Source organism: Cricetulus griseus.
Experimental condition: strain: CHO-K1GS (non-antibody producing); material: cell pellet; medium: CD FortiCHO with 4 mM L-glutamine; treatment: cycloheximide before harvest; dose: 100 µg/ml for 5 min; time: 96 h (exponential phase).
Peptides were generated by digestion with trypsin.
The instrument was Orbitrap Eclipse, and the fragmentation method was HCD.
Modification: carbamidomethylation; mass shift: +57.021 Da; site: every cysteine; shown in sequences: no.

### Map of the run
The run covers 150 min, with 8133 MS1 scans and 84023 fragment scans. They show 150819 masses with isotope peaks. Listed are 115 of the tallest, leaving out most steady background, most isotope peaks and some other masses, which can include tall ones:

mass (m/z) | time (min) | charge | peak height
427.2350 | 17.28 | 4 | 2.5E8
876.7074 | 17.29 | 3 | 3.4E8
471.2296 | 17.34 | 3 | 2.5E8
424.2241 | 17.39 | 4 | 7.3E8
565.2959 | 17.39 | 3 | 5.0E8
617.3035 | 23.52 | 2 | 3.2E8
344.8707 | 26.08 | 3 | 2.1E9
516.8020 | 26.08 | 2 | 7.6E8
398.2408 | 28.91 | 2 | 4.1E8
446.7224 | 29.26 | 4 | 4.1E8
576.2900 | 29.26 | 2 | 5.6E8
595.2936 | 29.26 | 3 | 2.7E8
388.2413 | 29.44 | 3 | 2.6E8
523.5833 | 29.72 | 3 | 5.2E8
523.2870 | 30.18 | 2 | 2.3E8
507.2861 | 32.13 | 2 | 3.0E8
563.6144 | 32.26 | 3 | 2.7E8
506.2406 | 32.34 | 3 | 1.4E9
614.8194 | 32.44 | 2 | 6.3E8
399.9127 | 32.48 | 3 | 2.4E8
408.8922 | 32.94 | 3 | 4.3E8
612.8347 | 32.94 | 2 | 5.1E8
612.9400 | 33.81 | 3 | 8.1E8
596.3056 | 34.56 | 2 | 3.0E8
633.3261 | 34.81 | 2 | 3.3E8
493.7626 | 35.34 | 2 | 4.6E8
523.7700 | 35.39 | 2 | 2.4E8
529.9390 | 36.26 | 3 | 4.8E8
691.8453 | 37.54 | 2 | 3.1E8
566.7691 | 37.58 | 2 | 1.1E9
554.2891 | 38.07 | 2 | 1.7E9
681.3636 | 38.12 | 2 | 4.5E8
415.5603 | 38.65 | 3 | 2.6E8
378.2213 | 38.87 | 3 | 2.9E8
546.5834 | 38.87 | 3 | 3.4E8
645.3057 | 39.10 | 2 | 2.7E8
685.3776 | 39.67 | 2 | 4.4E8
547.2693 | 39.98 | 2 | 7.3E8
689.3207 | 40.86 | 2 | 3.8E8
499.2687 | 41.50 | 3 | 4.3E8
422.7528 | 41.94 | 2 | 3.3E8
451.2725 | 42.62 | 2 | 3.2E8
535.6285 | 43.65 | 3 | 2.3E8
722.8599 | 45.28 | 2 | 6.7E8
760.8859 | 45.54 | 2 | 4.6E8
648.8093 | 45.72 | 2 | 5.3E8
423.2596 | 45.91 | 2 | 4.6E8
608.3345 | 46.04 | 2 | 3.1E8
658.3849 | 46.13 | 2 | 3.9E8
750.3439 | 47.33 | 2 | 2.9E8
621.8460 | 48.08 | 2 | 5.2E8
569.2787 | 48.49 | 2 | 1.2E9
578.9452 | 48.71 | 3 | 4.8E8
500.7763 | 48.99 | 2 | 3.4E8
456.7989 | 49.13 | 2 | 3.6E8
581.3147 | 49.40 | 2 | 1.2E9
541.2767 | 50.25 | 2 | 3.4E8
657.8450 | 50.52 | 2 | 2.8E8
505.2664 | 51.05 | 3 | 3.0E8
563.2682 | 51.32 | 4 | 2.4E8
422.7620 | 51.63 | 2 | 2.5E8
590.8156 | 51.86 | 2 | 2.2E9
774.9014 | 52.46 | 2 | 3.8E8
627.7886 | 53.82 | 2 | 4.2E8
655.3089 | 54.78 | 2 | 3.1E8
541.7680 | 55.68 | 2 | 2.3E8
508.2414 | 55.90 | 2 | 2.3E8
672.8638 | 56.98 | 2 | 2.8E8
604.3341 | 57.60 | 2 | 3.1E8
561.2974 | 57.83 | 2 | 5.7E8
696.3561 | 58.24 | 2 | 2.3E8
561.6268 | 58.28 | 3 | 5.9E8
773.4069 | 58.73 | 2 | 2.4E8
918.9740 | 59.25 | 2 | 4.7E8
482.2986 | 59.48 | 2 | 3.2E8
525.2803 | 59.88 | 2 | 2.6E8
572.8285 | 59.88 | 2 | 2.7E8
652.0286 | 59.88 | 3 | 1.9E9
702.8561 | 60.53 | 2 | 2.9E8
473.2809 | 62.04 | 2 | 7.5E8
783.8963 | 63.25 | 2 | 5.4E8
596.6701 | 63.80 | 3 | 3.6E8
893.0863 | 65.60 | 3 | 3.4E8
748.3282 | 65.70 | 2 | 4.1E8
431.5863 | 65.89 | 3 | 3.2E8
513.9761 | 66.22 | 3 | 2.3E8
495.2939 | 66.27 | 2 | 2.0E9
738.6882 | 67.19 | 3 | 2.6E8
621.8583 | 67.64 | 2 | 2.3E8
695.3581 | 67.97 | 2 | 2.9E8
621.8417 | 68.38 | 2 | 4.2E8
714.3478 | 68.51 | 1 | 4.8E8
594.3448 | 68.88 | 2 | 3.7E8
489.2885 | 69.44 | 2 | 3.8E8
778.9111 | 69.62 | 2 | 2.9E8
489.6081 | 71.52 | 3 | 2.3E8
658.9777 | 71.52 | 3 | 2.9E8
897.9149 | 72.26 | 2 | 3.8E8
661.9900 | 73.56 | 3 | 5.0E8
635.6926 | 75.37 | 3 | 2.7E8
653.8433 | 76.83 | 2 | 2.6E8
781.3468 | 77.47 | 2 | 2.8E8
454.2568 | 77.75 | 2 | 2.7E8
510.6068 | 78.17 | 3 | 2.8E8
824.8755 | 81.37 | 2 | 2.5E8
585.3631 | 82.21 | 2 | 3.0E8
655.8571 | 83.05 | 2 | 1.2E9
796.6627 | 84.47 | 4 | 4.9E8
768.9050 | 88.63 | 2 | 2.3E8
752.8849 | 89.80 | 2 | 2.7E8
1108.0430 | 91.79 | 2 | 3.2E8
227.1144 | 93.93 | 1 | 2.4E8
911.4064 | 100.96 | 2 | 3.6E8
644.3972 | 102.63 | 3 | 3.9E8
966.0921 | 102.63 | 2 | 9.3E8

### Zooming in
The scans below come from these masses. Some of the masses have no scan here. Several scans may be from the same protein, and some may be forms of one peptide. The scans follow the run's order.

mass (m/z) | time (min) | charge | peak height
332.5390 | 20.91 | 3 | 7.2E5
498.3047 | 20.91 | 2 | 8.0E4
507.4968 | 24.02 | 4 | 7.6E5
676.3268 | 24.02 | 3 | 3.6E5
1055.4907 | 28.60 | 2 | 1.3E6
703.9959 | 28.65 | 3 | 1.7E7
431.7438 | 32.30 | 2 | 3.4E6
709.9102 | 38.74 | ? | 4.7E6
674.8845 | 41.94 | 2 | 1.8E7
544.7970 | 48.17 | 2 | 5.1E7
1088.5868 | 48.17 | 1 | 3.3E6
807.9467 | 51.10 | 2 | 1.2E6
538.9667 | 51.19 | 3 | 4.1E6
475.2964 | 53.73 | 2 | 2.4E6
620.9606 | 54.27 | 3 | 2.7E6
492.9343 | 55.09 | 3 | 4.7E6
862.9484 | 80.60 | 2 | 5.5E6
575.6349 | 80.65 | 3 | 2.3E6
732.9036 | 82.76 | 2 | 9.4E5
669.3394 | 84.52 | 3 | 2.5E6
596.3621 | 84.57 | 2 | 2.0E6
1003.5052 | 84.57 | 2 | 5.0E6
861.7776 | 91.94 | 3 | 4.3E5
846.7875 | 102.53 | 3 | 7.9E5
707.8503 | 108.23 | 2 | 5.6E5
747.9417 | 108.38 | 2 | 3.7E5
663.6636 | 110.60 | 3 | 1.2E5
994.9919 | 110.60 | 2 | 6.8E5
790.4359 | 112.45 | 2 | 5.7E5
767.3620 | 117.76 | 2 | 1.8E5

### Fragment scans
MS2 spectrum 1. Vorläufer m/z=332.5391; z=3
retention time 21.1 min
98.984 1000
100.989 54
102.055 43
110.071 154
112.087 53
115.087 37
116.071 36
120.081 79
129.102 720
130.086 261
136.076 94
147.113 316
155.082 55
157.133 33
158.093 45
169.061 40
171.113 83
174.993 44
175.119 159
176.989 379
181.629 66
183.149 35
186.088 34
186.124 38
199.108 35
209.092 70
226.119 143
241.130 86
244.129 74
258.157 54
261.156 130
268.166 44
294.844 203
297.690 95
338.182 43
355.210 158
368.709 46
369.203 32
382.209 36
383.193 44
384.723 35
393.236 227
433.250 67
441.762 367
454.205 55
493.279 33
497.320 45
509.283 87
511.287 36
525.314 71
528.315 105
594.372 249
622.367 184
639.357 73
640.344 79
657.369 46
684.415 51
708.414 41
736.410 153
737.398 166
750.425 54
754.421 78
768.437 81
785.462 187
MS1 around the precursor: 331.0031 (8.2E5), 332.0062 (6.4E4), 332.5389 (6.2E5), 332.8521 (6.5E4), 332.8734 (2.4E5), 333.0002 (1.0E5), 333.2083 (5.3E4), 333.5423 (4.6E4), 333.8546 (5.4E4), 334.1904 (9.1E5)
Peak identities: 147.113 -> y1 +K, 261.156 -> y2 +N, 528.315 -> y5 +PGL, 684.415 -> y6 +R, 785.462 -> y7 +T, 393.236 -> y7^2, 441.762 -> y8^2 +P, 294.844 -> y8^3, 622.367 -> b6, 129.102 -> y1-H2O, 130.086 -> y1-NH3, 244.129 -> y2-NH3, 511.287 -> y5-NH3, 768.437 -> y7-NH3, 384.723 -> y7-NH3^2, 433.250 -> y8-NH3^2, 183.149 -> a2, 594.372 -> a6, 268.166 -> int PGL, 355.210 -> int PTR, 382.209 -> int PGLN, 509.283 -> int PTRPG, 112.087 -> imm. R-NH3
Hits:
* LPTRPGLNK - 99%

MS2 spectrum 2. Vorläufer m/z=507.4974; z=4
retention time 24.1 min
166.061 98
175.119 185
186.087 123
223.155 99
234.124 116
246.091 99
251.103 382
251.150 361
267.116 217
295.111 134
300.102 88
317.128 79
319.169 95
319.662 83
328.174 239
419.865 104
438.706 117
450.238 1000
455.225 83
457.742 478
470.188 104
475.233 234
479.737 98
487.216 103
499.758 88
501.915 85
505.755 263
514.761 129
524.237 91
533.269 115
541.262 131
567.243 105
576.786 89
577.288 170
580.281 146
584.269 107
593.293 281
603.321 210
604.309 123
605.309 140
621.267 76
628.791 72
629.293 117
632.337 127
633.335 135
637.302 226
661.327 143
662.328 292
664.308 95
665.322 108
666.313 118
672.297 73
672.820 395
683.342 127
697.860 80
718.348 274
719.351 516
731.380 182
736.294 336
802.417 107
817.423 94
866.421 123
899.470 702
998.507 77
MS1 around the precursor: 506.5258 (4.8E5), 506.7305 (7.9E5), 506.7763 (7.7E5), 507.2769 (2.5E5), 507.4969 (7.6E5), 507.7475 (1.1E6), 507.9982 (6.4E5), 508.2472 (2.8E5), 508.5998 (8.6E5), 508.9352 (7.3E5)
Peak identities: 175.119 -> y1 +R, 603.321 -> y5, 731.380 -> y6 +Q, 802.417 -> y7 +A, 899.470 -> y8 +P, 450.238 -> y8^2, 514.761 -> y9^2 +E, 580.281 -> y10^2 +M, 637.302 -> y11^2 +N, 672.820 -> y12^2 +A, 487.216 -> b4, 584.269 -> b5 +P, 683.342 -> b6 +V, 505.755 -> y9-H2O^2, 628.791 -> y11-NH3^2, 664.308 -> y12-NH3^2, 470.188 -> b4-NH3, 567.243 -> b5-NH3, 665.322 -> b6-H2O, 666.313 -> b6-NH3, 317.128 -> int ANM
Hits:
* QKDDPVANMEPAQGENKR - 99%

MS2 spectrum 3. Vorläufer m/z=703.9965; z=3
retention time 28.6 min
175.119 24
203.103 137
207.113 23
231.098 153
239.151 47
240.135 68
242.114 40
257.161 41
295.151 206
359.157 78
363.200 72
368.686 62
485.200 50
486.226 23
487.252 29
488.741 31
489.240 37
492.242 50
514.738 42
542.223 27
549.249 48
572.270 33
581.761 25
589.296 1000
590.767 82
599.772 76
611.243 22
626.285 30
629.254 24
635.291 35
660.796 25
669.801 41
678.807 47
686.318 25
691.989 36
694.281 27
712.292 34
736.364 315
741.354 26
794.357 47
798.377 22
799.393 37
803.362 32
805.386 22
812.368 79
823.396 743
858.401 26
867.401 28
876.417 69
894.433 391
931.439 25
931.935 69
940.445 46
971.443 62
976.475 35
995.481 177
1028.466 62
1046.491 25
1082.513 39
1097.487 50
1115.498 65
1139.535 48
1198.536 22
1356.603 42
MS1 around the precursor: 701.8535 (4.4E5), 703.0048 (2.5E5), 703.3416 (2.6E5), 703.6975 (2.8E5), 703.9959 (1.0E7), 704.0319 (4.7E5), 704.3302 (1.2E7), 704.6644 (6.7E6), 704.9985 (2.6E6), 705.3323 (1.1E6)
Peak identities: 175.119 -> y1 +R, 363.200 -> y3 +TS, 492.242 -> y4 +E, 589.296 -> y5 +P, 295.151 -> y5^2, 736.364 -> y6 +F, 368.686 -> y6^2, 823.396 -> y7 +S, 894.433 -> y8 +A, 995.481 -> y9 +T, 1082.513 -> y10 +S, 1139.535 -> y11 +G, 812.368 -> y17^2, 876.417 -> y18^2 +K, 940.445 -> y19^2 +Q, 231.098 -> b2 +TE, 359.157 -> b3 +Q, 487.252 -> b4 +K, 799.393 -> b8, 971.443 -> b10 +GD, 486.226 -> b10^2, 1028.466 -> b11 +G, 514.738 -> b11^2, 1115.498 -> b12 +S, 572.270 -> y5-NH3, 805.386 -> y7-H2O, 489.240 -> y9-H2O^2, 803.362 -> y17-H2O^2, 931.439 -> y19-H2O^2, 931.935 -> y19-NH3^2, 1097.487 -> b12-H2O, 549.249 -> b12-H2O^2, 1198.536 -> b13-H2O, 599.772 -> b13-H2O^2, 635.291 -> b14-H2O^2, 1356.603 -> b15-H2O, 678.807 -> b15-H2O^2, 203.103 -> a2, 242.114 -> int PGS, 257.161 -> int QK, 485.200 -> int PGSAGD
Hits:
* TEQKPGSAGDGSTASFPETSR - 99%

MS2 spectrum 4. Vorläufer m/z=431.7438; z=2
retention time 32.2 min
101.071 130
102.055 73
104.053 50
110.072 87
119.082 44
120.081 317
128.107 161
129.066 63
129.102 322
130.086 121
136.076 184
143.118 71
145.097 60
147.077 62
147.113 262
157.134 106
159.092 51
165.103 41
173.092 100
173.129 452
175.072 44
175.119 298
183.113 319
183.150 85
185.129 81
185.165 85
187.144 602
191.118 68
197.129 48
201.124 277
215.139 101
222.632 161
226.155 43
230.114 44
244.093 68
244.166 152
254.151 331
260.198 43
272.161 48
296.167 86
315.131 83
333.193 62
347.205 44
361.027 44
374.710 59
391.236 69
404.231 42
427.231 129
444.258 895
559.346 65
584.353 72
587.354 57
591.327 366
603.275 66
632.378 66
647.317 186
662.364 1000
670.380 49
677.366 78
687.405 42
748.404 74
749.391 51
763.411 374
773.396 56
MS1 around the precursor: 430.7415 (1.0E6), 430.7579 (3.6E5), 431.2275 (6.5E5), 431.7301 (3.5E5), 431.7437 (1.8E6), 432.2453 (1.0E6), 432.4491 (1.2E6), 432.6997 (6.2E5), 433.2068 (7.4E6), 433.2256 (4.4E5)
Peak identities: 175.119 -> y1 +R, 347.205 -> y3 +AT, 444.258 -> y4 +P, 222.632 -> y4^2, 591.327 -> y5 +F, 296.167 -> y5^2, 662.364 -> y6 +A, 763.411 -> y7 +T, 201.124 -> b2 +VT, 272.161 -> b3 +A, 427.231 -> y4-NH3, 183.113 -> b2-H2O, 254.151 -> b3-H2O, 173.129 -> a2, 244.166 -> a3, 145.097 -> int TA-CO, 173.092 -> int TA, 120.081 -> imm. F
Hits:
* VTAFPATR - 99%

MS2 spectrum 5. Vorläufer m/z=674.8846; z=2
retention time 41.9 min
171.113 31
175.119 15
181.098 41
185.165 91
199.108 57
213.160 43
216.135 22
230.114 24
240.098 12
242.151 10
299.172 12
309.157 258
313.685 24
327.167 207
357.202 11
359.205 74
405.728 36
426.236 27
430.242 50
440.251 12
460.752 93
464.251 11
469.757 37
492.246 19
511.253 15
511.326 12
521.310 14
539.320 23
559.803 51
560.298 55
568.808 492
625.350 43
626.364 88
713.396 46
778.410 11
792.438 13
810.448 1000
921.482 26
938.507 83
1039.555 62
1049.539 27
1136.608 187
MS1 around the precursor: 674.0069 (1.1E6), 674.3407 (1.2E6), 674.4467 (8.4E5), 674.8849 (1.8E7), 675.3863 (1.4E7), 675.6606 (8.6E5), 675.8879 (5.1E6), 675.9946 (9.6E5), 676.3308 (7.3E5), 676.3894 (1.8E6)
Peak identities: 175.119 -> y1 +R, 359.205 -> y3 +PS, 430.242 -> y4 +A, 626.364 -> y6 +PV, 313.685 -> y6^2, 713.396 -> y7 +S, 357.202 -> y7^2, 810.448 -> y8 +P, 405.728 -> y8^2, 938.507 -> y9 +Q, 469.757 -> y9^2, 1039.555 -> y10 +T, 1136.608 -> y11 +P, 568.808 -> y11^2, 625.350 -> y12^2 +L, 213.160 -> b2 +VL, 539.320 -> b5 +PTQ, 792.438 -> y8-H2O, 921.482 -> y9-NH3, 460.752 -> y9-H2O^2, 559.803 -> y11-H2O^2, 560.298 -> y11-NH3^2, 521.310 -> b5-H2O, 185.165 -> a2, 511.326 -> a5, 171.113 -> int VA, 181.098 -> int PT-H2O, 199.108 -> int PT, 230.114 -> int TQ, 309.157 -> int PTQ-H2O, 327.167 -> int PTQ, 440.251 -> int LPTQ, 511.253 -> int PTQPS
Hits:
* VLPTQPSPVAPSR - 99%

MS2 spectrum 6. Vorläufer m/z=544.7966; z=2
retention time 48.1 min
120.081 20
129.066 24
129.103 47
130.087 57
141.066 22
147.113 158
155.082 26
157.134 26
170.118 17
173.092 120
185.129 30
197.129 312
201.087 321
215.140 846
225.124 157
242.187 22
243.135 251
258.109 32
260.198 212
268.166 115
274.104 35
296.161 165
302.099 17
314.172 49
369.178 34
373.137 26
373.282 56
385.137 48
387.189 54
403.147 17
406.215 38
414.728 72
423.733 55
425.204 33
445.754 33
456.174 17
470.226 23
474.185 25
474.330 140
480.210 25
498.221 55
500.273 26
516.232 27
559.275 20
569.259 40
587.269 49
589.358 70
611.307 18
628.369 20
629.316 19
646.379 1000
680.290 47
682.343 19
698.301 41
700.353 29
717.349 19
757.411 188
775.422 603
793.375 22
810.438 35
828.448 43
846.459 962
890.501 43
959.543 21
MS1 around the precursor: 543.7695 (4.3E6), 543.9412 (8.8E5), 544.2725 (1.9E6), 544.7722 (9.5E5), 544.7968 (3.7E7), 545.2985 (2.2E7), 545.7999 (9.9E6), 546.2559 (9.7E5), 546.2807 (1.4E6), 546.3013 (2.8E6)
Peak identities: 147.113 -> y1 +K, 260.198 -> y2 +L, 373.282 -> y3 +I, 474.330 -> y4 +T, 589.358 -> y5 +D, 646.379 -> y6 +G, 775.422 -> y7 +E, 846.459 -> y8 +A, 423.733 -> y8^2, 959.543 -> y9 +L, 243.135 -> b2 +EL, 314.172 -> b3 +A, 129.103 -> y1-H2O, 130.087 -> y1-NH3, 242.187 -> y2-H2O, 628.369 -> y6-H2O, 757.411 -> y7-H2O, 828.448 -> y8-H2O, 414.728 -> y8-H2O^2, 225.124 -> b2-H2O, 296.161 -> b3-H2O, 425.204 -> b4-H2O, 698.301 -> b7-H2O, 215.140 -> a2, 157.134 -> int LA-CO, 173.092 -> int AE-CO, 185.129 -> int LA, 201.087 -> int AE, 258.109 -> int AEG, 274.104 -> int GDT, 302.099 -> int EGD, 373.137 -> int AEGD, 387.189 -> int GDTI, 403.147 -> int EGDT
Hits:
* ELAEGDTILK - 99%

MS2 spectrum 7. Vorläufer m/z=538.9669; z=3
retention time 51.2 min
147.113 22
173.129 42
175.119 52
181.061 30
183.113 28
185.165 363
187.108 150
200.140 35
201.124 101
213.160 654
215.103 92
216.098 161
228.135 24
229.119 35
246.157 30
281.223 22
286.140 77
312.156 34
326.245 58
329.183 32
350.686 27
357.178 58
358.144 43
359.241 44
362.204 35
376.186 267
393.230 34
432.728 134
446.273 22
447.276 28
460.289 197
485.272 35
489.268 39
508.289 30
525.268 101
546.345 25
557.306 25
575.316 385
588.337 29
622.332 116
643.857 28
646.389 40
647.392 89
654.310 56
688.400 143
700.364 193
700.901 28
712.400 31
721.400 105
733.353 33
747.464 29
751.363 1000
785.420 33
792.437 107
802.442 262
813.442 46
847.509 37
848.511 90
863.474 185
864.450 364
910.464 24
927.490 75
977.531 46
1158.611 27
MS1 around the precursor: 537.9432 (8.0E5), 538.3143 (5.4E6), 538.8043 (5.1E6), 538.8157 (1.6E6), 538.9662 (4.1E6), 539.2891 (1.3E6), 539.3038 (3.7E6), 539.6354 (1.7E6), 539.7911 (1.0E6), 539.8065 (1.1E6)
Peak identities: 175.119 -> y1 +R, 246.157 -> y2 +A, 359.241 -> y3 +L, 460.289 -> y4 +T, 575.316 -> y5 +D, 688.400 -> y6 +I, 802.442 -> y7 +N, 1158.611 -> y10 +NEI, 643.857 -> y11^2 +K, 216.098 -> b2 +SQ, 329.183 -> b3 +I, 700.364 -> b6 +KNE, 350.686 -> b6^2, 813.442 -> b7 +I, 927.490 -> b8 +N, 557.306 -> y5-H2O, 785.420 -> y7-NH3, 312.156 -> b3-NH3, 910.464 -> b8-NH3, 485.272 -> int IKNE
Hits:
* SQIKNEINIDTLAR - 99%
Another precursor seems to contribute: DVAAVNGLYR, 2+, precursor 539.29. Ions: 215.103 -> b2, 286.140 -> b3, 357.178 -> b4, 508.289 -> y4, 622.332 -> y5, 721.400 -> y6, 792.437 -> y7, 863.474 -> y8

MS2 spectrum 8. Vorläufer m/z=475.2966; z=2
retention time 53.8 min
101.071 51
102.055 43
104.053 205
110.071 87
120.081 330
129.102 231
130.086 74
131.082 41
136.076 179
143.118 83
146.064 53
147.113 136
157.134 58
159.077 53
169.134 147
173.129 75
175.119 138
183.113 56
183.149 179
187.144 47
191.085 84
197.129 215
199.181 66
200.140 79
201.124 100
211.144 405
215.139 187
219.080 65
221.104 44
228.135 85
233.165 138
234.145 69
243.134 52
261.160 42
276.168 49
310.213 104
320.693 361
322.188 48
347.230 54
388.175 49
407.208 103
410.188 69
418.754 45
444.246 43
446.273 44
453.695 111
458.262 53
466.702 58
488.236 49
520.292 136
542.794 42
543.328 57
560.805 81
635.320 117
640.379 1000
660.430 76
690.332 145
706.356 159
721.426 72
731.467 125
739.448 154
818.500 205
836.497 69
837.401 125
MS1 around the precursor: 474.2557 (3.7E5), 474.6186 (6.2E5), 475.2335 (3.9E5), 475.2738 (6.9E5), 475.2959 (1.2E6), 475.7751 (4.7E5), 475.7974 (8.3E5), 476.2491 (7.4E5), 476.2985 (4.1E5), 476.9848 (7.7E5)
Peak identities: 175.119 -> y1 +R, 543.328 -> y5, 640.379 -> y6 +P, 320.693 -> y6^2, 739.448 -> y7 +V, 836.497 -> y8 +P, 418.754 -> y8^2, 211.144 -> b2 +LP, 310.213 -> b3 +V, 183.149 -> a2
Hits:
* LPVPSAIPR - 70%

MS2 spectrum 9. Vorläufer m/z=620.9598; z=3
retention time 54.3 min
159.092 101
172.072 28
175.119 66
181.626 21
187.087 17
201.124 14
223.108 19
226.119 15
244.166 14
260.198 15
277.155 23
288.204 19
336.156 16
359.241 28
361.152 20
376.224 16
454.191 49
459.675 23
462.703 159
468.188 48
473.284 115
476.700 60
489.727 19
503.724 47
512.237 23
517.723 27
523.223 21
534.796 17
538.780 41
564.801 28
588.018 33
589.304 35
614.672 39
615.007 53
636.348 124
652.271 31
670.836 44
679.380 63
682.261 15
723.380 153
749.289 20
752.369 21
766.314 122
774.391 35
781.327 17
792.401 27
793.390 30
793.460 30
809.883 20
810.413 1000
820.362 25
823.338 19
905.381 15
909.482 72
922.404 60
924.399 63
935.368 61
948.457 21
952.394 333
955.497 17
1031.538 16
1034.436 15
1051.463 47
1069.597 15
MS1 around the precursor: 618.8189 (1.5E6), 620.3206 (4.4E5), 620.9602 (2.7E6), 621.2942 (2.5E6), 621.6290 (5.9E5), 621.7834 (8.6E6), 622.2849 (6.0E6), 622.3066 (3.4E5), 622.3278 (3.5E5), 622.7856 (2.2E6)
Peak identities: 175.119 -> y1 +R, 288.204 -> y2 +L, 359.241 -> y3 +A, 473.284 -> y4 +N, 636.348 -> y5 +Y, 723.380 -> y6 +S, 810.413 -> y7 +S, 909.482 -> y8 +V, 172.072 -> b2 +GN, 523.223 -> b5 +VDH, 652.271 -> b6 +E, 766.314 -> b7 +N, 952.394 -> b8 +W, 476.700 -> b8^2, 1051.463 -> b9 +V, 792.401 -> y7-H2O, 793.390 -> y7-NH3, 749.289 -> b7-NH3, 935.368 -> b8-NH3, 468.188 -> b8-NH3^2, 1034.436 -> b9-NH3, 517.723 -> b9-NH3^2, 924.399 -> a8, 159.092 -> imm. W
Hits:
* GNVDHENWVSSYNALR - 99%

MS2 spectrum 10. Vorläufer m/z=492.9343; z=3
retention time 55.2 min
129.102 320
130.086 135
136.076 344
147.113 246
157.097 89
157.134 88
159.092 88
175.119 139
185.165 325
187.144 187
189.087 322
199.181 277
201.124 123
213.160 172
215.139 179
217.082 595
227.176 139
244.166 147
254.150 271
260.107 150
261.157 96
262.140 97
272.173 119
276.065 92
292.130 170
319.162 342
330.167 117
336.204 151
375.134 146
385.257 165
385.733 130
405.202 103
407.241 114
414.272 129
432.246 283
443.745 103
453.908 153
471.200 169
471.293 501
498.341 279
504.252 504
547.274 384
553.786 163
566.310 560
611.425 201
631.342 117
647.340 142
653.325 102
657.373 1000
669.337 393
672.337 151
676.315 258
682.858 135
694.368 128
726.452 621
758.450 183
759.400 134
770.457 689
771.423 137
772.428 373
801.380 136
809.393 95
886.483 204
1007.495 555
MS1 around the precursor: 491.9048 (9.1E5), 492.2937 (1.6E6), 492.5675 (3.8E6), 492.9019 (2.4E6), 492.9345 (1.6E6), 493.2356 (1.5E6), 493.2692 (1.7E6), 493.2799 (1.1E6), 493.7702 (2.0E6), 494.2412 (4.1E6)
Peak identities: 147.113 -> y1 +K, 672.337 -> y6, 809.393 -> y7 +H, 405.202 -> y7^2, 1007.495 -> y9 +PT, 504.252 -> y9^2, 553.786 -> y10^2 +V, 157.097 -> b2 +VG, 130.086 -> y1-NH3, 129.102 -> a2
Hits:
* VGTLVPTHGFSSFK - 90%
Another precursor seems to contribute: VCDIILPR, 2+, precursor 493.28. Ions: 175.119 -> y1, 260.107 -> b2, 272.173 -> y2, 375.134 -> b3, 385.257 -> y3, 498.341 -> y4, 611.425 -> y5, 726.452 -> y6, 886.483 -> y7

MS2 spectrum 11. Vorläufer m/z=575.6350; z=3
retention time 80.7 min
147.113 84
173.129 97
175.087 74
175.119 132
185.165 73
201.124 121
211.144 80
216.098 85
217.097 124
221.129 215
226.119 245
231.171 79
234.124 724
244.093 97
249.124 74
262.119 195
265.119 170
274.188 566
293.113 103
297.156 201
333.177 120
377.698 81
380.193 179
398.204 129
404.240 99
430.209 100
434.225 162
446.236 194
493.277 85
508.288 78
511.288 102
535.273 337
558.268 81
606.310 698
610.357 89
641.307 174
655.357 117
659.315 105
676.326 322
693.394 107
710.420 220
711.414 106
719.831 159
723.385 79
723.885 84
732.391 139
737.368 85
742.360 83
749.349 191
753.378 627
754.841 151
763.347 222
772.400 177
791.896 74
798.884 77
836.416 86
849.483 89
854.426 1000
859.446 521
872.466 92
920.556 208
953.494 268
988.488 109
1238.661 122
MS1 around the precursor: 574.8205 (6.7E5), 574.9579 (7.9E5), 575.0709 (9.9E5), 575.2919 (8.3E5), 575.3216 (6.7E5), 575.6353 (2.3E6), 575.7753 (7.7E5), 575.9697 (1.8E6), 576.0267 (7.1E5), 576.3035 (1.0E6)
Peak identities: 147.113 -> y1 +K, 333.177 -> y3 +GE, 434.225 -> y4 +T, 535.273 -> y5 +T, 606.310 -> y6 +A, 753.378 -> y7 +F, 854.426 -> y8 +T, 953.494 -> y9 +V, 1238.661 -> y12 +ATL, 732.391 -> y14^2 +PQ, 262.119 -> b2 +NF, 558.268 -> b5 +PQA, 659.315 -> b6 +T, 772.400 -> b7 +L, 836.416 -> y8-H2O, 723.385 -> y14-H2O^2, 723.885 -> y14-NH3^2, 641.307 -> b6-H2O, 234.124 -> a2, 173.129 -> int VT-CO, 201.124 -> int VT, 221.129 -> int TF-CO, 226.119 -> int PQ, 249.124 -> int TF, 297.156 -> int PQA, 398.204 -> int PQAT, 511.288 -> int PQATL, 610.357 -> int PQATLV
Hits:
* NFPQATLVTFATTGEK - 99%
Another precursor seems to contribute: YEGFFGLYR, 2+, precursor 576.28. Ions: 175.119 -> y1, 293.113 -> b2, 508.288 -> y4, 655.357 -> y5, 859.446 -> y7, 988.488 -> y8

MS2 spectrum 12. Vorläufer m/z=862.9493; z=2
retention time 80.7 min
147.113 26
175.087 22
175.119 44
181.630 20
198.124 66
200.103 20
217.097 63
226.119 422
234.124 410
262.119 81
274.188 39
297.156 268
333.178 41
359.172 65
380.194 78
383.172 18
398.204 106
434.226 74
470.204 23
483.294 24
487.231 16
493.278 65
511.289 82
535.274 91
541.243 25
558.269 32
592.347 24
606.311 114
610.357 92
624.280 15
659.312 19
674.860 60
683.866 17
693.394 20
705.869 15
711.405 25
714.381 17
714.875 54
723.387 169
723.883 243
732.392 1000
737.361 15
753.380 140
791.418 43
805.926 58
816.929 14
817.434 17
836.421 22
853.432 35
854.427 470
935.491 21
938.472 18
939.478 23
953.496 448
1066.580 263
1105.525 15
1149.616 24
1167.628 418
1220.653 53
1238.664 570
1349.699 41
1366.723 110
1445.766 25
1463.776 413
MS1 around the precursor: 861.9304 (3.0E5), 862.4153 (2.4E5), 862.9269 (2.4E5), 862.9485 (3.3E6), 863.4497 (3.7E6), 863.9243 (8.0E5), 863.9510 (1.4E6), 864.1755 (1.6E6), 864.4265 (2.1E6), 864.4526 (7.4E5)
Same neutral mass as scan 11, in a different charge state and at about the same time. Recurring here: that scan's y4, y5, y6, y7, y8, y9, y12 and y14^2.
Peak identities: 147.113 -> y1 +K, 333.178 -> y3 +GE, 434.226 -> y4 +T, 535.274 -> y5 +T, 606.311 -> y6 +A, 753.380 -> y7 +F, 854.427 -> y8 +T, 953.496 -> y9 +V, 1066.580 -> y10 +L, 1167.628 -> y11 +T, 1238.664 -> y12 +A, 1366.723 -> y13 +Q, 683.866 -> y13^2, 1463.776 -> y14 +P, 732.392 -> y14^2, 805.926 -> y15^2 +F, 262.119 -> b2 +NF, 359.172 -> b3 +P, 487.231 -> b4 +Q, 558.269 -> b5 +A, 659.312 -> b6 +T, 836.421 -> y8-H2O, 935.491 -> y9-H2O, 1149.616 -> y11-H2O, 1220.653 -> y12-H2O, 1349.699 -> y13-NH3, 674.860 -> y13-H2O^2, 1445.766 -> y14-H2O, 723.387 -> y14-H2O^2, 723.883 -> y14-NH3^2, 470.204 -> b4-NH3, 541.243 -> b5-NH3, 234.124 -> a2, 198.124 -> int PQ-CO, 200.103 -> int QA, 226.119 -> int PQ, 297.156 -> int PQA, 398.204 -> int PQAT, 511.289 -> int PQATL, 610.357 -> int PQATLV
Hits:
* NFPQATLVTFATTGEK - 99%

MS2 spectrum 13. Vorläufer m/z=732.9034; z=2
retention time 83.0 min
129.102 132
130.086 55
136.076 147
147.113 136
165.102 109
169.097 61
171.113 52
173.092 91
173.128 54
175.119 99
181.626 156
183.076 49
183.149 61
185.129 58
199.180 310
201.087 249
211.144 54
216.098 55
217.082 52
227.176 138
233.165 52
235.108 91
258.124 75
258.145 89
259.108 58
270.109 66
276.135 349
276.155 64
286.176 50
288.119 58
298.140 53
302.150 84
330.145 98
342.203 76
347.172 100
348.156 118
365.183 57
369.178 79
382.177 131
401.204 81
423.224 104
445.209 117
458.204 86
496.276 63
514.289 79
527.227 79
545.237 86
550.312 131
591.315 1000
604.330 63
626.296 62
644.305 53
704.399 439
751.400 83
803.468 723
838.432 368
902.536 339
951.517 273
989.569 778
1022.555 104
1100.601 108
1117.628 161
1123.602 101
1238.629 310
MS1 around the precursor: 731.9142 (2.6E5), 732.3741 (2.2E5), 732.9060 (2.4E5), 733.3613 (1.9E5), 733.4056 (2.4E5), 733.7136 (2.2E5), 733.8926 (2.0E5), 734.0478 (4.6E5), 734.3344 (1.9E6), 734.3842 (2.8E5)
Peak identities: 147.113 -> y1 +K, 604.330 -> y5, 751.400 -> y6 +F, 838.432 -> y7 +S, 951.517 -> y8 +I, 1022.555 -> y9 +A, 1123.602 -> y10 +T, 1238.629 -> y11 +D, 227.176 -> b2 +LL, 342.203 -> b3 +D, 514.289 -> b5 +TA, 129.102 -> y1-H2O, 130.086 -> y1-NH3, 258.145 -> y2-NH3, 496.276 -> b5-H2O, 199.180 -> a2, 270.109 -> int DTA-H2O, 286.176 -> int TAI, 288.119 -> int DTA, 401.204 -> int LDTA
Hits:
* LLDTAISFSLEQK - 98%
Another precursor seems to contribute: EAFQSVVLPAFEK, 2+, precursor 732.89. Ions: 201.087 -> b2, 276.155 -> y2, 348.156 -> b3, 423.224 -> y3, 591.315 -> y5, 704.399 -> y6, 803.468 -> y7, 902.536 -> y8, 989.569 -> y9, 1117.628 -> y10

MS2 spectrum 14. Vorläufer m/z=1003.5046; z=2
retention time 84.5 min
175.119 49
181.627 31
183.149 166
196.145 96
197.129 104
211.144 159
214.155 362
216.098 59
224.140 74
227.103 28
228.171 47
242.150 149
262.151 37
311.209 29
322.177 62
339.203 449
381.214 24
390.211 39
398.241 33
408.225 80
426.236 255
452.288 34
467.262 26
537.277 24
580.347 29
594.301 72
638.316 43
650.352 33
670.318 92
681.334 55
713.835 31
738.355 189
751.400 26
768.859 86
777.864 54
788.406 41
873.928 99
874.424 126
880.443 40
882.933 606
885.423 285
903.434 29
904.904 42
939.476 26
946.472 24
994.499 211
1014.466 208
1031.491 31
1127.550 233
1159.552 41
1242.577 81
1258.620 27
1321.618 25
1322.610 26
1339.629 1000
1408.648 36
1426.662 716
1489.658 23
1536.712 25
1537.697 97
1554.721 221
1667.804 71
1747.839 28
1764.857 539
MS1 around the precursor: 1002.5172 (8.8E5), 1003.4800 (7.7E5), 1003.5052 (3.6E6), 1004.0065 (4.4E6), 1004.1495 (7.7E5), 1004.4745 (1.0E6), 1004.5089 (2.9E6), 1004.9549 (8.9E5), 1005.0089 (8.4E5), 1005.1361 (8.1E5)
Peak identities: 175.119 -> y1 +R, 262.151 -> y2 +S, 390.211 -> y3 +Q, 537.277 -> y4 +F, 594.301 -> y5 +G, 681.334 -> y6 +S, 738.355 -> y7 +G, 885.423 -> y8 +F, 1014.466 -> y9 +E, 1127.550 -> y10 +L, 1242.577 -> y11 +D, 1339.629 -> y12 +P, 670.318 -> y12^2, 1426.662 -> y13 +S, 713.835 -> y13^2, 1554.721 -> y14 +Q, 777.864 -> y14^2, 1667.804 -> y15 +L, 1764.857 -> y16 +P, 882.933 -> y16^2, 939.476 -> y17^2 +I, 242.150 -> b2 +QI, 339.203 -> b3 +P, 452.288 -> b4 +L, 580.347 -> b5 +Q, 1321.618 -> y12-H2O, 1322.610 -> y12-NH3, 1408.648 -> y13-H2O, 1536.712 -> y14-H2O, 1537.697 -> y14-NH3, 768.859 -> y14-H2O^2, 1747.839 -> y16-NH3, 873.928 -> y16-H2O^2, 874.424 -> y16-NH3^2, 224.140 -> b2-H2O, 322.177 -> b3-NH3, 650.352 -> b6-NH3, 214.155 -> a2, 311.209 -> a3, 994.499 -> precursor-H2O^2, 183.149 -> int IP-CO, 211.144 -> int IP, 216.098 -> int QS, 426.236 -> int PLQS, 638.316 -> int PLQSPD
Hits:
* QIPLQSPDLEFGSGFQSR - 99%

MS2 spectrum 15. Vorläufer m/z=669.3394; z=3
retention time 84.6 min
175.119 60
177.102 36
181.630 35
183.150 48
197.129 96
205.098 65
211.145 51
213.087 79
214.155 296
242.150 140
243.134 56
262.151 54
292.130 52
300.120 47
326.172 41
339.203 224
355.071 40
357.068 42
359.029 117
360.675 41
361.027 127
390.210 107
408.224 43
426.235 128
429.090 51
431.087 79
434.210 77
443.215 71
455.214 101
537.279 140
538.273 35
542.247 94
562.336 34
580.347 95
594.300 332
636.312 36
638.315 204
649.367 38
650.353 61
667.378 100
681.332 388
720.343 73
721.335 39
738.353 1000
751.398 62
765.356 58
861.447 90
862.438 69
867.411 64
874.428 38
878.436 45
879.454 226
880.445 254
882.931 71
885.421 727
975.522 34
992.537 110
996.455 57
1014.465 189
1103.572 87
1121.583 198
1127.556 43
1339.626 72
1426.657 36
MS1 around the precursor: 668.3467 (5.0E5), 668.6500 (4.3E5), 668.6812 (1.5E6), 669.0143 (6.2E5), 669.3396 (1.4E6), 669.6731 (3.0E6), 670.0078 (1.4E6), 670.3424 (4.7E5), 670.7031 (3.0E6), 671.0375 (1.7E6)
Same neutral mass as scan 14, at another charge and at about the same time. Recurring here: scan 14's y6, y7, y8, y9, y10, y12, y13 and y16^2.
Peak identities: 175.119 -> y1 +R, 262.151 -> y2 +S, 390.210 -> y3 +Q, 537.279 -> y4 +F, 594.300 -> y5 +G, 681.332 -> y6 +S, 738.353 -> y7 +G, 885.421 -> y8 +F, 443.215 -> y8^2, 1014.465 -> y9 +E, 1127.556 -> y10 +L, 1339.626 -> y12 +PD, 1426.657 -> y13 +S, 882.931 -> y16^2 +PLQ, 242.150 -> b2 +QI, 339.203 -> b3 +P, 580.347 -> b5 +LQ, 667.378 -> b6 +S, 879.454 -> b8 +PD, 992.537 -> b9 +L, 1121.583 -> b10 +E, 720.343 -> y7-H2O, 360.675 -> y7-H2O^2, 867.411 -> y8-H2O, 434.210 -> y8-H2O^2, 996.455 -> y9-H2O, 562.336 -> b5-H2O, 649.367 -> b6-H2O, 650.353 -> b6-NH3, 861.447 -> b8-H2O, 862.438 -> b8-NH3, 975.522 -> b9-NH3, 1103.572 -> b10-H2O, 214.155 -> a2, 177.102 -> int FG-CO, 183.150 -> int IP-CO, 205.098 -> int FG, 211.145 -> int IP, 213.087 -> int PD, 243.134 -> int LE, 292.130 -> int FGS, 300.120 -> int SPD, 326.172 -> int PDL, 426.235 -> int PLQS, 455.214 -> int PDLE, 638.315 -> int PLQSPD
Hits:
* QIPLQSPDLEFGSGFQSR - 99%

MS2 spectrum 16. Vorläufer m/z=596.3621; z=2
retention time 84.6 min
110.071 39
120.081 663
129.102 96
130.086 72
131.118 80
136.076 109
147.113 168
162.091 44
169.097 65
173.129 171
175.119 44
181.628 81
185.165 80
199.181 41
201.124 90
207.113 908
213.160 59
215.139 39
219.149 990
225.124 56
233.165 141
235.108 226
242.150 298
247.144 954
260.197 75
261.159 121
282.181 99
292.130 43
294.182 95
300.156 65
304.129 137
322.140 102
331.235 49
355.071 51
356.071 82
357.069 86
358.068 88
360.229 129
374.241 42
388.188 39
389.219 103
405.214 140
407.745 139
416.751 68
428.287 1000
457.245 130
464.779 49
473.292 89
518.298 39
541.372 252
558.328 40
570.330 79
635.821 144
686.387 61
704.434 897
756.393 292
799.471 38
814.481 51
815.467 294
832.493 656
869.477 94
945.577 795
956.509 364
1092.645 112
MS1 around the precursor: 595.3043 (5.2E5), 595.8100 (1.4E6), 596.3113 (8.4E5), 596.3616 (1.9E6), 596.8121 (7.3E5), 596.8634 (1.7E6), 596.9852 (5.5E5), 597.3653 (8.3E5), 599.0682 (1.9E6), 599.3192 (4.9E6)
Peak identities: 147.113 -> y1 +K, 260.197 -> y2 +I, 331.235 -> y3 +A, 428.287 -> y4 +P, 541.372 -> y5 +L, 704.434 -> y6 +Y, 832.493 -> y7 +Q, 416.751 -> y7^2, 945.577 -> y8 +L, 473.292 -> y8^2, 1092.645 -> y9 +F, 247.144 -> b2 +VF, 360.229 -> b3 +L, 129.102 -> y1-H2O, 130.086 -> y1-NH3, 815.467 -> y7-NH3, 464.779 -> y8-NH3^2, 219.149 -> a2, 169.097 -> int PA, 233.165 -> int FL-CO, 242.150 -> int LQ, 261.159 -> int FL, 282.181 -> int LPA, 292.130 -> int QY, 389.219 -> int FLQ, 405.214 -> int LQY, 518.298 -> int LQYL, 120.081 -> imm. F, 136.076 -> imm. Y
Hits:
* VFLQYLPAIK - 99%
Another precursor seems to contribute: SFSLGEIYFK, 2+, precursor 595.81. Ions: 235.108 -> b2, 294.182 -> y2, 322.140 -> b3, 457.245 -> y3, 570.330 -> y4, 756.393 -> y6, 869.477 -> y7, 956.509 -> y8

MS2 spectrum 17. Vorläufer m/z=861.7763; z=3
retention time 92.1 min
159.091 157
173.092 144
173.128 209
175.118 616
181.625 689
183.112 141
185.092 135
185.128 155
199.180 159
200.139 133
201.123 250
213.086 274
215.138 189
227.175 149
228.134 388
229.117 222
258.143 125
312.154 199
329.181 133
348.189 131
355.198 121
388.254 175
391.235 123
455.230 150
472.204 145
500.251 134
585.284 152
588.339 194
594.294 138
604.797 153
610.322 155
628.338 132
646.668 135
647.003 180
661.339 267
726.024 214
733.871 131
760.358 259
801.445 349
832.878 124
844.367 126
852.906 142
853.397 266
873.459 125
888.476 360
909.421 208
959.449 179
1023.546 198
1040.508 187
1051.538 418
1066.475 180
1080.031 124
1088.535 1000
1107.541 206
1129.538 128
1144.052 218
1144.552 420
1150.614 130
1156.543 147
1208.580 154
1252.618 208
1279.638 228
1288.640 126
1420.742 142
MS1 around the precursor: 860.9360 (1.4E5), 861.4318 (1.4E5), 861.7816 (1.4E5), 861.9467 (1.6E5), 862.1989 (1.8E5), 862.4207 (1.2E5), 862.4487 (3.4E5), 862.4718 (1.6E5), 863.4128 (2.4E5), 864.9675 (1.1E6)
Peak identities: no ion series assigned
Hits: none found

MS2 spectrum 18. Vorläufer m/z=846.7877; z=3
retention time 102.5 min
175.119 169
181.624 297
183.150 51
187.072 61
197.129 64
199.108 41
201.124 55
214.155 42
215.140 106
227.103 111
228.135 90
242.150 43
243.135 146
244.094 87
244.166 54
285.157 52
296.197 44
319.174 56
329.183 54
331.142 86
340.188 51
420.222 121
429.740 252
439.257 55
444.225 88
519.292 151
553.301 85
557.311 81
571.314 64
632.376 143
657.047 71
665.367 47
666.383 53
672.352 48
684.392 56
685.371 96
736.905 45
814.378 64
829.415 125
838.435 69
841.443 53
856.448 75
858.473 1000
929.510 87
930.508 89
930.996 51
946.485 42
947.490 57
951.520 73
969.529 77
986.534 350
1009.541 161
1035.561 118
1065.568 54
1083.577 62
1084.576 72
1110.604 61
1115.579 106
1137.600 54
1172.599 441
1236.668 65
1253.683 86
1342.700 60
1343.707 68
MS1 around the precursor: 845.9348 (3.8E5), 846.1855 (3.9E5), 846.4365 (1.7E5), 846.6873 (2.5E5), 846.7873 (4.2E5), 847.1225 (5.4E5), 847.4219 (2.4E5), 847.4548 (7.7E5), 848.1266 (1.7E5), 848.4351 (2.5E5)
Peak identities: 175.119 -> y1 +R, 319.174 -> y3 +GS, 420.222 -> y4 +T, 519.292 -> y5 +V, 632.376 -> y6 +I, 858.473 -> y8 +PE, 429.740 -> y8^2, 929.510 -> y9 +A, 986.534 -> y10 +G, 1115.579 -> y11 +E, 1172.599 -> y12 +G, 1342.700 -> y14 +GI, 243.135 -> b2 +EI, 571.314 -> b5 +INT, 684.392 -> b6 +I, 856.448 -> b8 +DG, 969.529 -> b9 +I, 1083.577 -> b11 +GG, 1253.683 -> b13 +LG, 841.443 -> y8-NH3, 553.301 -> b5-H2O, 666.383 -> b6-H2O, 838.435 -> b8-H2O, 951.520 -> b9-H2O, 1065.568 -> b11-H2O, 1236.668 -> b13-NH3, 215.140 -> a2, 187.072 -> int GE, 199.108 -> int PE-CO, 201.124 -> int VT, 227.103 -> int PE, 228.135 -> int IN, 244.094 -> int GEG, 285.157 -> int GIGG, 329.183 -> int INT, 340.188 -> int PEI, 439.257 -> int PEIV, 930.508 -> y9 13C, 1084.576 -> b11 13C, 1343.707 -> y14 13C
Hits:
* EIINTIDGIGGLGIGEGAPEIVTGSR - 99%

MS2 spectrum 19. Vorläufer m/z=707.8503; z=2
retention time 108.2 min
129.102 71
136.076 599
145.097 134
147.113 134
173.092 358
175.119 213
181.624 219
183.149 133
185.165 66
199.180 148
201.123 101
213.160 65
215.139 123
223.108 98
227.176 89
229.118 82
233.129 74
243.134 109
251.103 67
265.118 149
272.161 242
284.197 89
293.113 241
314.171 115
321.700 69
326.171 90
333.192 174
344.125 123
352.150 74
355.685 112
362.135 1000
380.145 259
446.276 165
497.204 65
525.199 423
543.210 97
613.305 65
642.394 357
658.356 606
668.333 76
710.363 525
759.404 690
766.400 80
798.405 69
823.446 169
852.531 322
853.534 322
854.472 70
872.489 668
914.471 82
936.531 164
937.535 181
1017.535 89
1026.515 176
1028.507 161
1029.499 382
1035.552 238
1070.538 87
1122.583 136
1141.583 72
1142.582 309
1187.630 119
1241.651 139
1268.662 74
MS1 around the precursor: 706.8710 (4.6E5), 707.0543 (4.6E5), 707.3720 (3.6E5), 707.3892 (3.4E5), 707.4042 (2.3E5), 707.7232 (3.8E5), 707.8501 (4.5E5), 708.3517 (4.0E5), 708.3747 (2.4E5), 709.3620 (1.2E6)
Peak identities: 147.113 -> y1 +K, 333.192 -> y2 +W, 446.276 -> y3 +L, 658.356 -> y5 +PD, 759.404 -> y6 +T, 872.489 -> y7 +L, 1035.552 -> y8 +Y, 1122.583 -> y9 +S, 293.113 -> b2 +(fo)-TY, 380.145 -> b3 +S, 543.210 -> b4 +Y, 129.102 -> y1-H2O, 854.472 -> y7-H2O, 1017.535 -> y8-H2O, 362.135 -> b3-H2O, 525.199 -> b4-H2O, 265.118 -> a2, 352.150 -> a3, 201.123 -> int DL-CO, 215.139 -> int LT, 223.108 -> int YS-CO, 229.118 -> int DL, 251.103 -> int YS, 326.171 -> int PDL, 136.076 -> imm. Y
Hits:
* (fo)-TYSYLTPDLWK - 80%
* T(fo)YSYLTPDLWK - 10%
The doubt is over which residue is modified.

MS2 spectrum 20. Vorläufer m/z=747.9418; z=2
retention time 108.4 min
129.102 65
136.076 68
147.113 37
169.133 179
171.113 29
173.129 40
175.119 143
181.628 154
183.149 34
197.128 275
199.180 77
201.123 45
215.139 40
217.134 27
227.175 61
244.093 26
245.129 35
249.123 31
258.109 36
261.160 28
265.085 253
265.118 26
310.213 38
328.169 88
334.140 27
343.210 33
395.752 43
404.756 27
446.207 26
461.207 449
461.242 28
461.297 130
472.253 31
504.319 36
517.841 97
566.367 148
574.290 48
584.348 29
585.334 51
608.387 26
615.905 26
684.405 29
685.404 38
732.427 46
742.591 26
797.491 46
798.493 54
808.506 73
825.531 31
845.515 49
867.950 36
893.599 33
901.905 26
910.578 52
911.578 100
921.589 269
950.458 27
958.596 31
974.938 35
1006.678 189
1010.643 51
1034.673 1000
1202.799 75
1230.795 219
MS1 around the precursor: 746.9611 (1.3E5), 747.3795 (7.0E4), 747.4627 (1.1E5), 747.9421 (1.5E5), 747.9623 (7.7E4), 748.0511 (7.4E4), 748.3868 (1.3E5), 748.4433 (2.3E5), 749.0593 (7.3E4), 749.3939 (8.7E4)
Peak identities: 265.085 -> y2 +MD, 461.207 -> y4 +PV, 574.290 -> y5 +L, 608.387 -> b5, 808.506 -> b7 +SL, 404.756 -> b7^2, 921.589 -> b8 +L, 461.297 -> b8^2, 1034.673 -> b9 +L, 517.841 -> b9^2, 566.367 -> b10^2 +P, 1230.795 -> b11 +V, 615.905 -> b11^2, 395.752 -> b7-H2O^2, 893.599 -> a8, 1006.678 -> a9, 1202.799 -> a11, 169.133 -> int PV-CO, 173.129 -> int SL-CO, 197.128 -> int PV, 199.180 -> int IL-CO, 201.123 -> int SL, 227.175 -> int IL, 310.213 -> int LPV, 328.169 -> int PVM
Hits:
* RPILQSLLLPVMD - 99%

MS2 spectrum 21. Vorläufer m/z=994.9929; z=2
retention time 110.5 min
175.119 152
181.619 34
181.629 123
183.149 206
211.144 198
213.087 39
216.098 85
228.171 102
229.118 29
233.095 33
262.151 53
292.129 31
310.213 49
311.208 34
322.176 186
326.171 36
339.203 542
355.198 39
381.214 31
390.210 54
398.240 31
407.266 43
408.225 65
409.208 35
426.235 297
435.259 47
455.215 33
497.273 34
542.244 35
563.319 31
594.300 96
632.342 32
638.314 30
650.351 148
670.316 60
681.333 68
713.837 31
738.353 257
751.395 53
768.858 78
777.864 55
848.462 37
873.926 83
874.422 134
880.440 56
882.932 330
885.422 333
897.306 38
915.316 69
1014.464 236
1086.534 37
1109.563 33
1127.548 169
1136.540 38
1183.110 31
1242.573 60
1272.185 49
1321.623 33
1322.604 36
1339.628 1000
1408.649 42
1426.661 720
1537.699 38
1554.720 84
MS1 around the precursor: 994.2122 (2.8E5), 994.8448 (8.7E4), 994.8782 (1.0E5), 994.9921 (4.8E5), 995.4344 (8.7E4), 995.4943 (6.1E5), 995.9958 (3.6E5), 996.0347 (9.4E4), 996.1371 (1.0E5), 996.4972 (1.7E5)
Compared with scan 14, the neutral mass is about 17.02 Da lighter. The peaks in common include scan 14's y11, y12, y12^2, y13, y13^2, y14, y14^2 and y16^2. Moved by the same mass: scan 14's b3 to 322.176, b4 to 435.259, b5 to 563.319.
Peak identities: 175.119 -> y1 +R, 262.151 -> y2 +S, 390.210 -> y3 +Q, 594.300 -> y5 +GF, 681.333 -> y6 +S, 738.353 -> y7 +G, 885.422 -> y8 +F, 1014.464 -> y9 +E, 1127.548 -> y10 +L, 1242.573 -> y11 +D, 1339.628 -> y12 +P, 670.316 -> y12^2, 1426.661 -> y13 +S, 713.837 -> y13^2, 1554.720 -> y14 +Q, 777.864 -> y14^2, 882.932 -> y16^2 +PL, 322.176 -> b3 +(pyro)-QIP, 435.259 -> b4 +L, 563.319 -> b5 +Q, 650.351 -> b6 +S, 1321.623 -> y12-H2O, 1322.604 -> y12-NH3, 1408.649 -> y13-H2O, 1537.699 -> y14-NH3, 768.858 -> y14-H2O^2, 873.926 -> y16-H2O^2, 874.422 -> y16-NH3^2, 632.342 -> b6-H2O, 407.266 -> a4, 183.149 -> int IP-CO, 211.144 -> int IP, 213.087 -> int PD, 216.098 -> int QS, 229.118 -> int DL, 292.129 -> int FGS, 326.171 -> int PDL, 339.203 -> int PLQ, 426.235 -> int PLQS, 455.215 -> int PDLE, 638.314 -> int PLQSPD
Hits:
* (pyro)-QIPLQSPDLEFGSGFQSR - 99%

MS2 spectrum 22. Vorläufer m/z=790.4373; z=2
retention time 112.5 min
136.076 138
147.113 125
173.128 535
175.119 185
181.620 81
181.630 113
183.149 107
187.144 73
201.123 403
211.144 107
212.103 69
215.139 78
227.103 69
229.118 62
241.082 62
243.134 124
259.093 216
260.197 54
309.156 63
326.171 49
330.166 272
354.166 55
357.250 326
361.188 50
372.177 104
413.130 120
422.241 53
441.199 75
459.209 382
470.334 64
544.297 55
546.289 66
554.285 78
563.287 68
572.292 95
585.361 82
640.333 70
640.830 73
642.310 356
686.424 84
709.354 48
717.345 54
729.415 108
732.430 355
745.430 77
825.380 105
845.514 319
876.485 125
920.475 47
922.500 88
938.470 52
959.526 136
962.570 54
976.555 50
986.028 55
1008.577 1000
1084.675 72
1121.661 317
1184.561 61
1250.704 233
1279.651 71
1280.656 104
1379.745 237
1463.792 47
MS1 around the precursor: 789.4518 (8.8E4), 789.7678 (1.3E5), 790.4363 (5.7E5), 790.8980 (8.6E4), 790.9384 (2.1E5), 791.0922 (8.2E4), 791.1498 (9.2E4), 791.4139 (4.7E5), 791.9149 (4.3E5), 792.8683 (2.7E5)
Peak identities: 147.113 -> y1 +K, 260.197 -> y2 +I, 357.250 -> y3 +P, 470.334 -> y4 +L, 585.361 -> y5 +S(fo), 732.430 -> y6 +F, 845.514 -> y7 +L, 1008.577 -> y8 +Y, 1121.661 -> y9 +I, 1250.704 -> y10 +E, 1379.745 -> y11 +E, 201.123 -> b2 +SL, 330.166 -> b3 +E, 459.209 -> b4 +E, 572.292 -> b5 +I, 441.199 -> b4-H2O, 554.285 -> b5-H2O, 717.345 -> b6-H2O, 173.128 -> a2, 544.297 -> a5, 183.149 -> int LP-CO, 211.144 -> int LP, 215.139 -> int LE-CO, 229.118 -> int S(fo)L, 241.082 -> int EE-H2O, 243.134 -> int LE, 259.093 -> int EE, 326.171 -> int S(fo)LP, 354.166 -> int LEE-H2O, 372.177 -> int LEE, 136.076 -> imm. Y
Hits:
* SLEEIYLFS(fo)LPIK - 90%

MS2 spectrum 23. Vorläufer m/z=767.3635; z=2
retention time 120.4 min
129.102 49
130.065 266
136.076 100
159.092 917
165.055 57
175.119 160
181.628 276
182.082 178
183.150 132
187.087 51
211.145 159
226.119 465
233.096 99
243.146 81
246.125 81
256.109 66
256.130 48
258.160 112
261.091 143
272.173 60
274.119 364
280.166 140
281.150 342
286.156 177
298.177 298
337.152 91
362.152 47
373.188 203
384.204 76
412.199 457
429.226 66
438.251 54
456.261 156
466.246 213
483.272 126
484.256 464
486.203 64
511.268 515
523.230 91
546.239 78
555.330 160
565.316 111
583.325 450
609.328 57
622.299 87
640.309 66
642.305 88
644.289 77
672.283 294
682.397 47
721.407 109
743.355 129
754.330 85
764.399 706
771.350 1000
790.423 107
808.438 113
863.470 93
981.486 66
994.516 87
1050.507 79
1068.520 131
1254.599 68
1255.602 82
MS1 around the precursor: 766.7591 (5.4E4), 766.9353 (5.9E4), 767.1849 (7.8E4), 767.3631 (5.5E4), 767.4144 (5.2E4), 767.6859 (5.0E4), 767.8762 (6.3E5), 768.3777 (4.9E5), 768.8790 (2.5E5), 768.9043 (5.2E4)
Peak identities: 175.119 -> y1 +R, 743.355 -> y6, 484.256 -> b4, 644.289 -> b5 +C, 286.156 -> y2-H2O, 511.268 -> y4-H2O, 466.246 -> b4-H2O, 272.173 -> a2, 456.261 -> a4, 280.166 -> int LPS-H2O, 298.177 -> int LPS, 159.092 -> imm. W
Hits:
* WLPSCFVDQPER - 90%
Another precursor seems to contribute: MEPQWVPISWVY, 2+, precursor 767.88. Ions: 182.082 -> y1, 261.091 -> b2, 281.150 -> y2, 486.203 -> b4, 672.283 -> b5, 764.399 -> y6, 771.350 -> b6, 863.470 -> y7, 981.486 -> b8, 1068.520 -> b9, 1254.599 -> b10

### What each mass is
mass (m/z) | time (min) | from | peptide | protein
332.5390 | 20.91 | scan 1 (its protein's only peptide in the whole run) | LPTRPGLNK | Sap30 (rests on one peptide)
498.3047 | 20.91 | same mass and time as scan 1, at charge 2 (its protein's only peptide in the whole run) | LPTRPGLNK | Sap30 (rests on one peptide)
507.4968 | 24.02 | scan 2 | QKDDPVANMEPAQGENKR | Dnaaf10
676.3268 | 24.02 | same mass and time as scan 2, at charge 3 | QKDDPVANMEPAQGENKR | Dnaaf10
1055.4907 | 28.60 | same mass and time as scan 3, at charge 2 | TEQKPGSAGDGSTASFPETSR | ER membrane protein complex subunit 1 (A0A9J7FF31)
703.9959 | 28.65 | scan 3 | TEQKPGSAGDGSTASFPETSR | ER membrane protein complex subunit 1 (A0A9J7FF31)
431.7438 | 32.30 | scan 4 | VTAFPATR | ER membrane protein complex subunit 1 (A0A9J7FF31)
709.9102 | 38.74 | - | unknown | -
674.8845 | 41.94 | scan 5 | VLPTQPSPVAPSR | ER membrane protein complex subunit 1 (A0A9J7FF31)
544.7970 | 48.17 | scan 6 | ELAEGDTILK | Atp5me
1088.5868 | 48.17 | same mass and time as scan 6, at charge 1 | ELAEGDTILK | Atp5me
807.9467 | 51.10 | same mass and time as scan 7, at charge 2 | SQIKNEINIDTLAR | ER membrane protein complex subunit 1 (A0A9J7FF31)
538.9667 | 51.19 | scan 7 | SQIKNEINIDTLAR | ER membrane protein complex subunit 1 (A0A9J7FF31)
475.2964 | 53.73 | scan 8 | LPVPSAIPR (uncertain) | -
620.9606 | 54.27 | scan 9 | GNVDHENWVSSYNALR | Cant1
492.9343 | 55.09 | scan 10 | VGTLVPTHGFSSFK | Cant1
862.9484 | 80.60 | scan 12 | NFPQATLVTFATTGEK | ER membrane protein complex subunit 1 (A0A9J7FF31)
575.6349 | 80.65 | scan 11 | NFPQATLVTFATTGEK | ER membrane protein complex subunit 1 (A0A9J7FF31)
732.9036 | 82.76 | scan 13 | LLDTAISFSLEQK | ER membrane protein complex subunit 1 (A0A9J7FF31)
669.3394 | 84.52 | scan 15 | QIPLQSPDLEFGSGFQSR | ER membrane protein complex subunit 1 (A0A9J7FF31)
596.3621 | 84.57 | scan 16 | VFLQYLPAIK | GNA13
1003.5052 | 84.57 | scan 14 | QIPLQSPDLEFGSGFQSR | ER membrane protein complex subunit 1 (A0A9J7FF31)
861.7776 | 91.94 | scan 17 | unknown | -
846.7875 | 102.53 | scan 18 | EIINTIDGIGGLGIGEGAPEIVTGSR | Dnaaf10
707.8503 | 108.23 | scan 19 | (fo)-TYSYLTPDLWK (site uncertain) | RPS2
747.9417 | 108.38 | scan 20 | RPILQSLLLPVMD | ER membrane protein complex subunit 1 (A0A9J7FF31)
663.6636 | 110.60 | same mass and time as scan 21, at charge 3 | (pyro)-QIPLQSPDLEFGSGFQSR | ER membrane protein complex subunit 1 (A0A9J7FF31)
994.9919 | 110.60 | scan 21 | (pyro)-QIPLQSPDLEFGSGFQSR | ER membrane protein complex subunit 1 (A0A9J7FF31)
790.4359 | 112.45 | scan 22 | SLEEIYLFS(fo)LPIK | RPS2
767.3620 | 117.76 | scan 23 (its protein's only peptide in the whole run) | WLPSCFVDQPER | C-C chemokine receptor type 1 (G3HWU0) (rests on one peptide)

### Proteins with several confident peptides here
- Scans 2 and 18: 2 peptides of Dynein axonemal assembly factor 10 (Dnaaf10, G3HEG2). These scans cover residues 112-137 and 148-165 of its 357 residues.
- Scans 3, 4, 5, 7, 11, 12, 13, 14, 15, 20 and 21: 8 peptides of ER membrane protein complex subunit 1 (LOC100764102, A0A9J7FF31). These scans cover residues 268-298, 325-340, 350-370, 395-407, 526-539, 633-645 and 661-668 of its 1005 residues.
- Scans 9 and 10: 2 peptides of Calcium activated nucleotidase 1 (Cant1, A0A8C2MGA9). These scans cover residues 288-303 and 368-381 of its 434 residues.
- Scans 19 and 22: 2 peptides of Small ribosomal subunit protein uS5 (RPS2, P46791). These scans cover residues 17-29 and 187-197 of its 202 residues.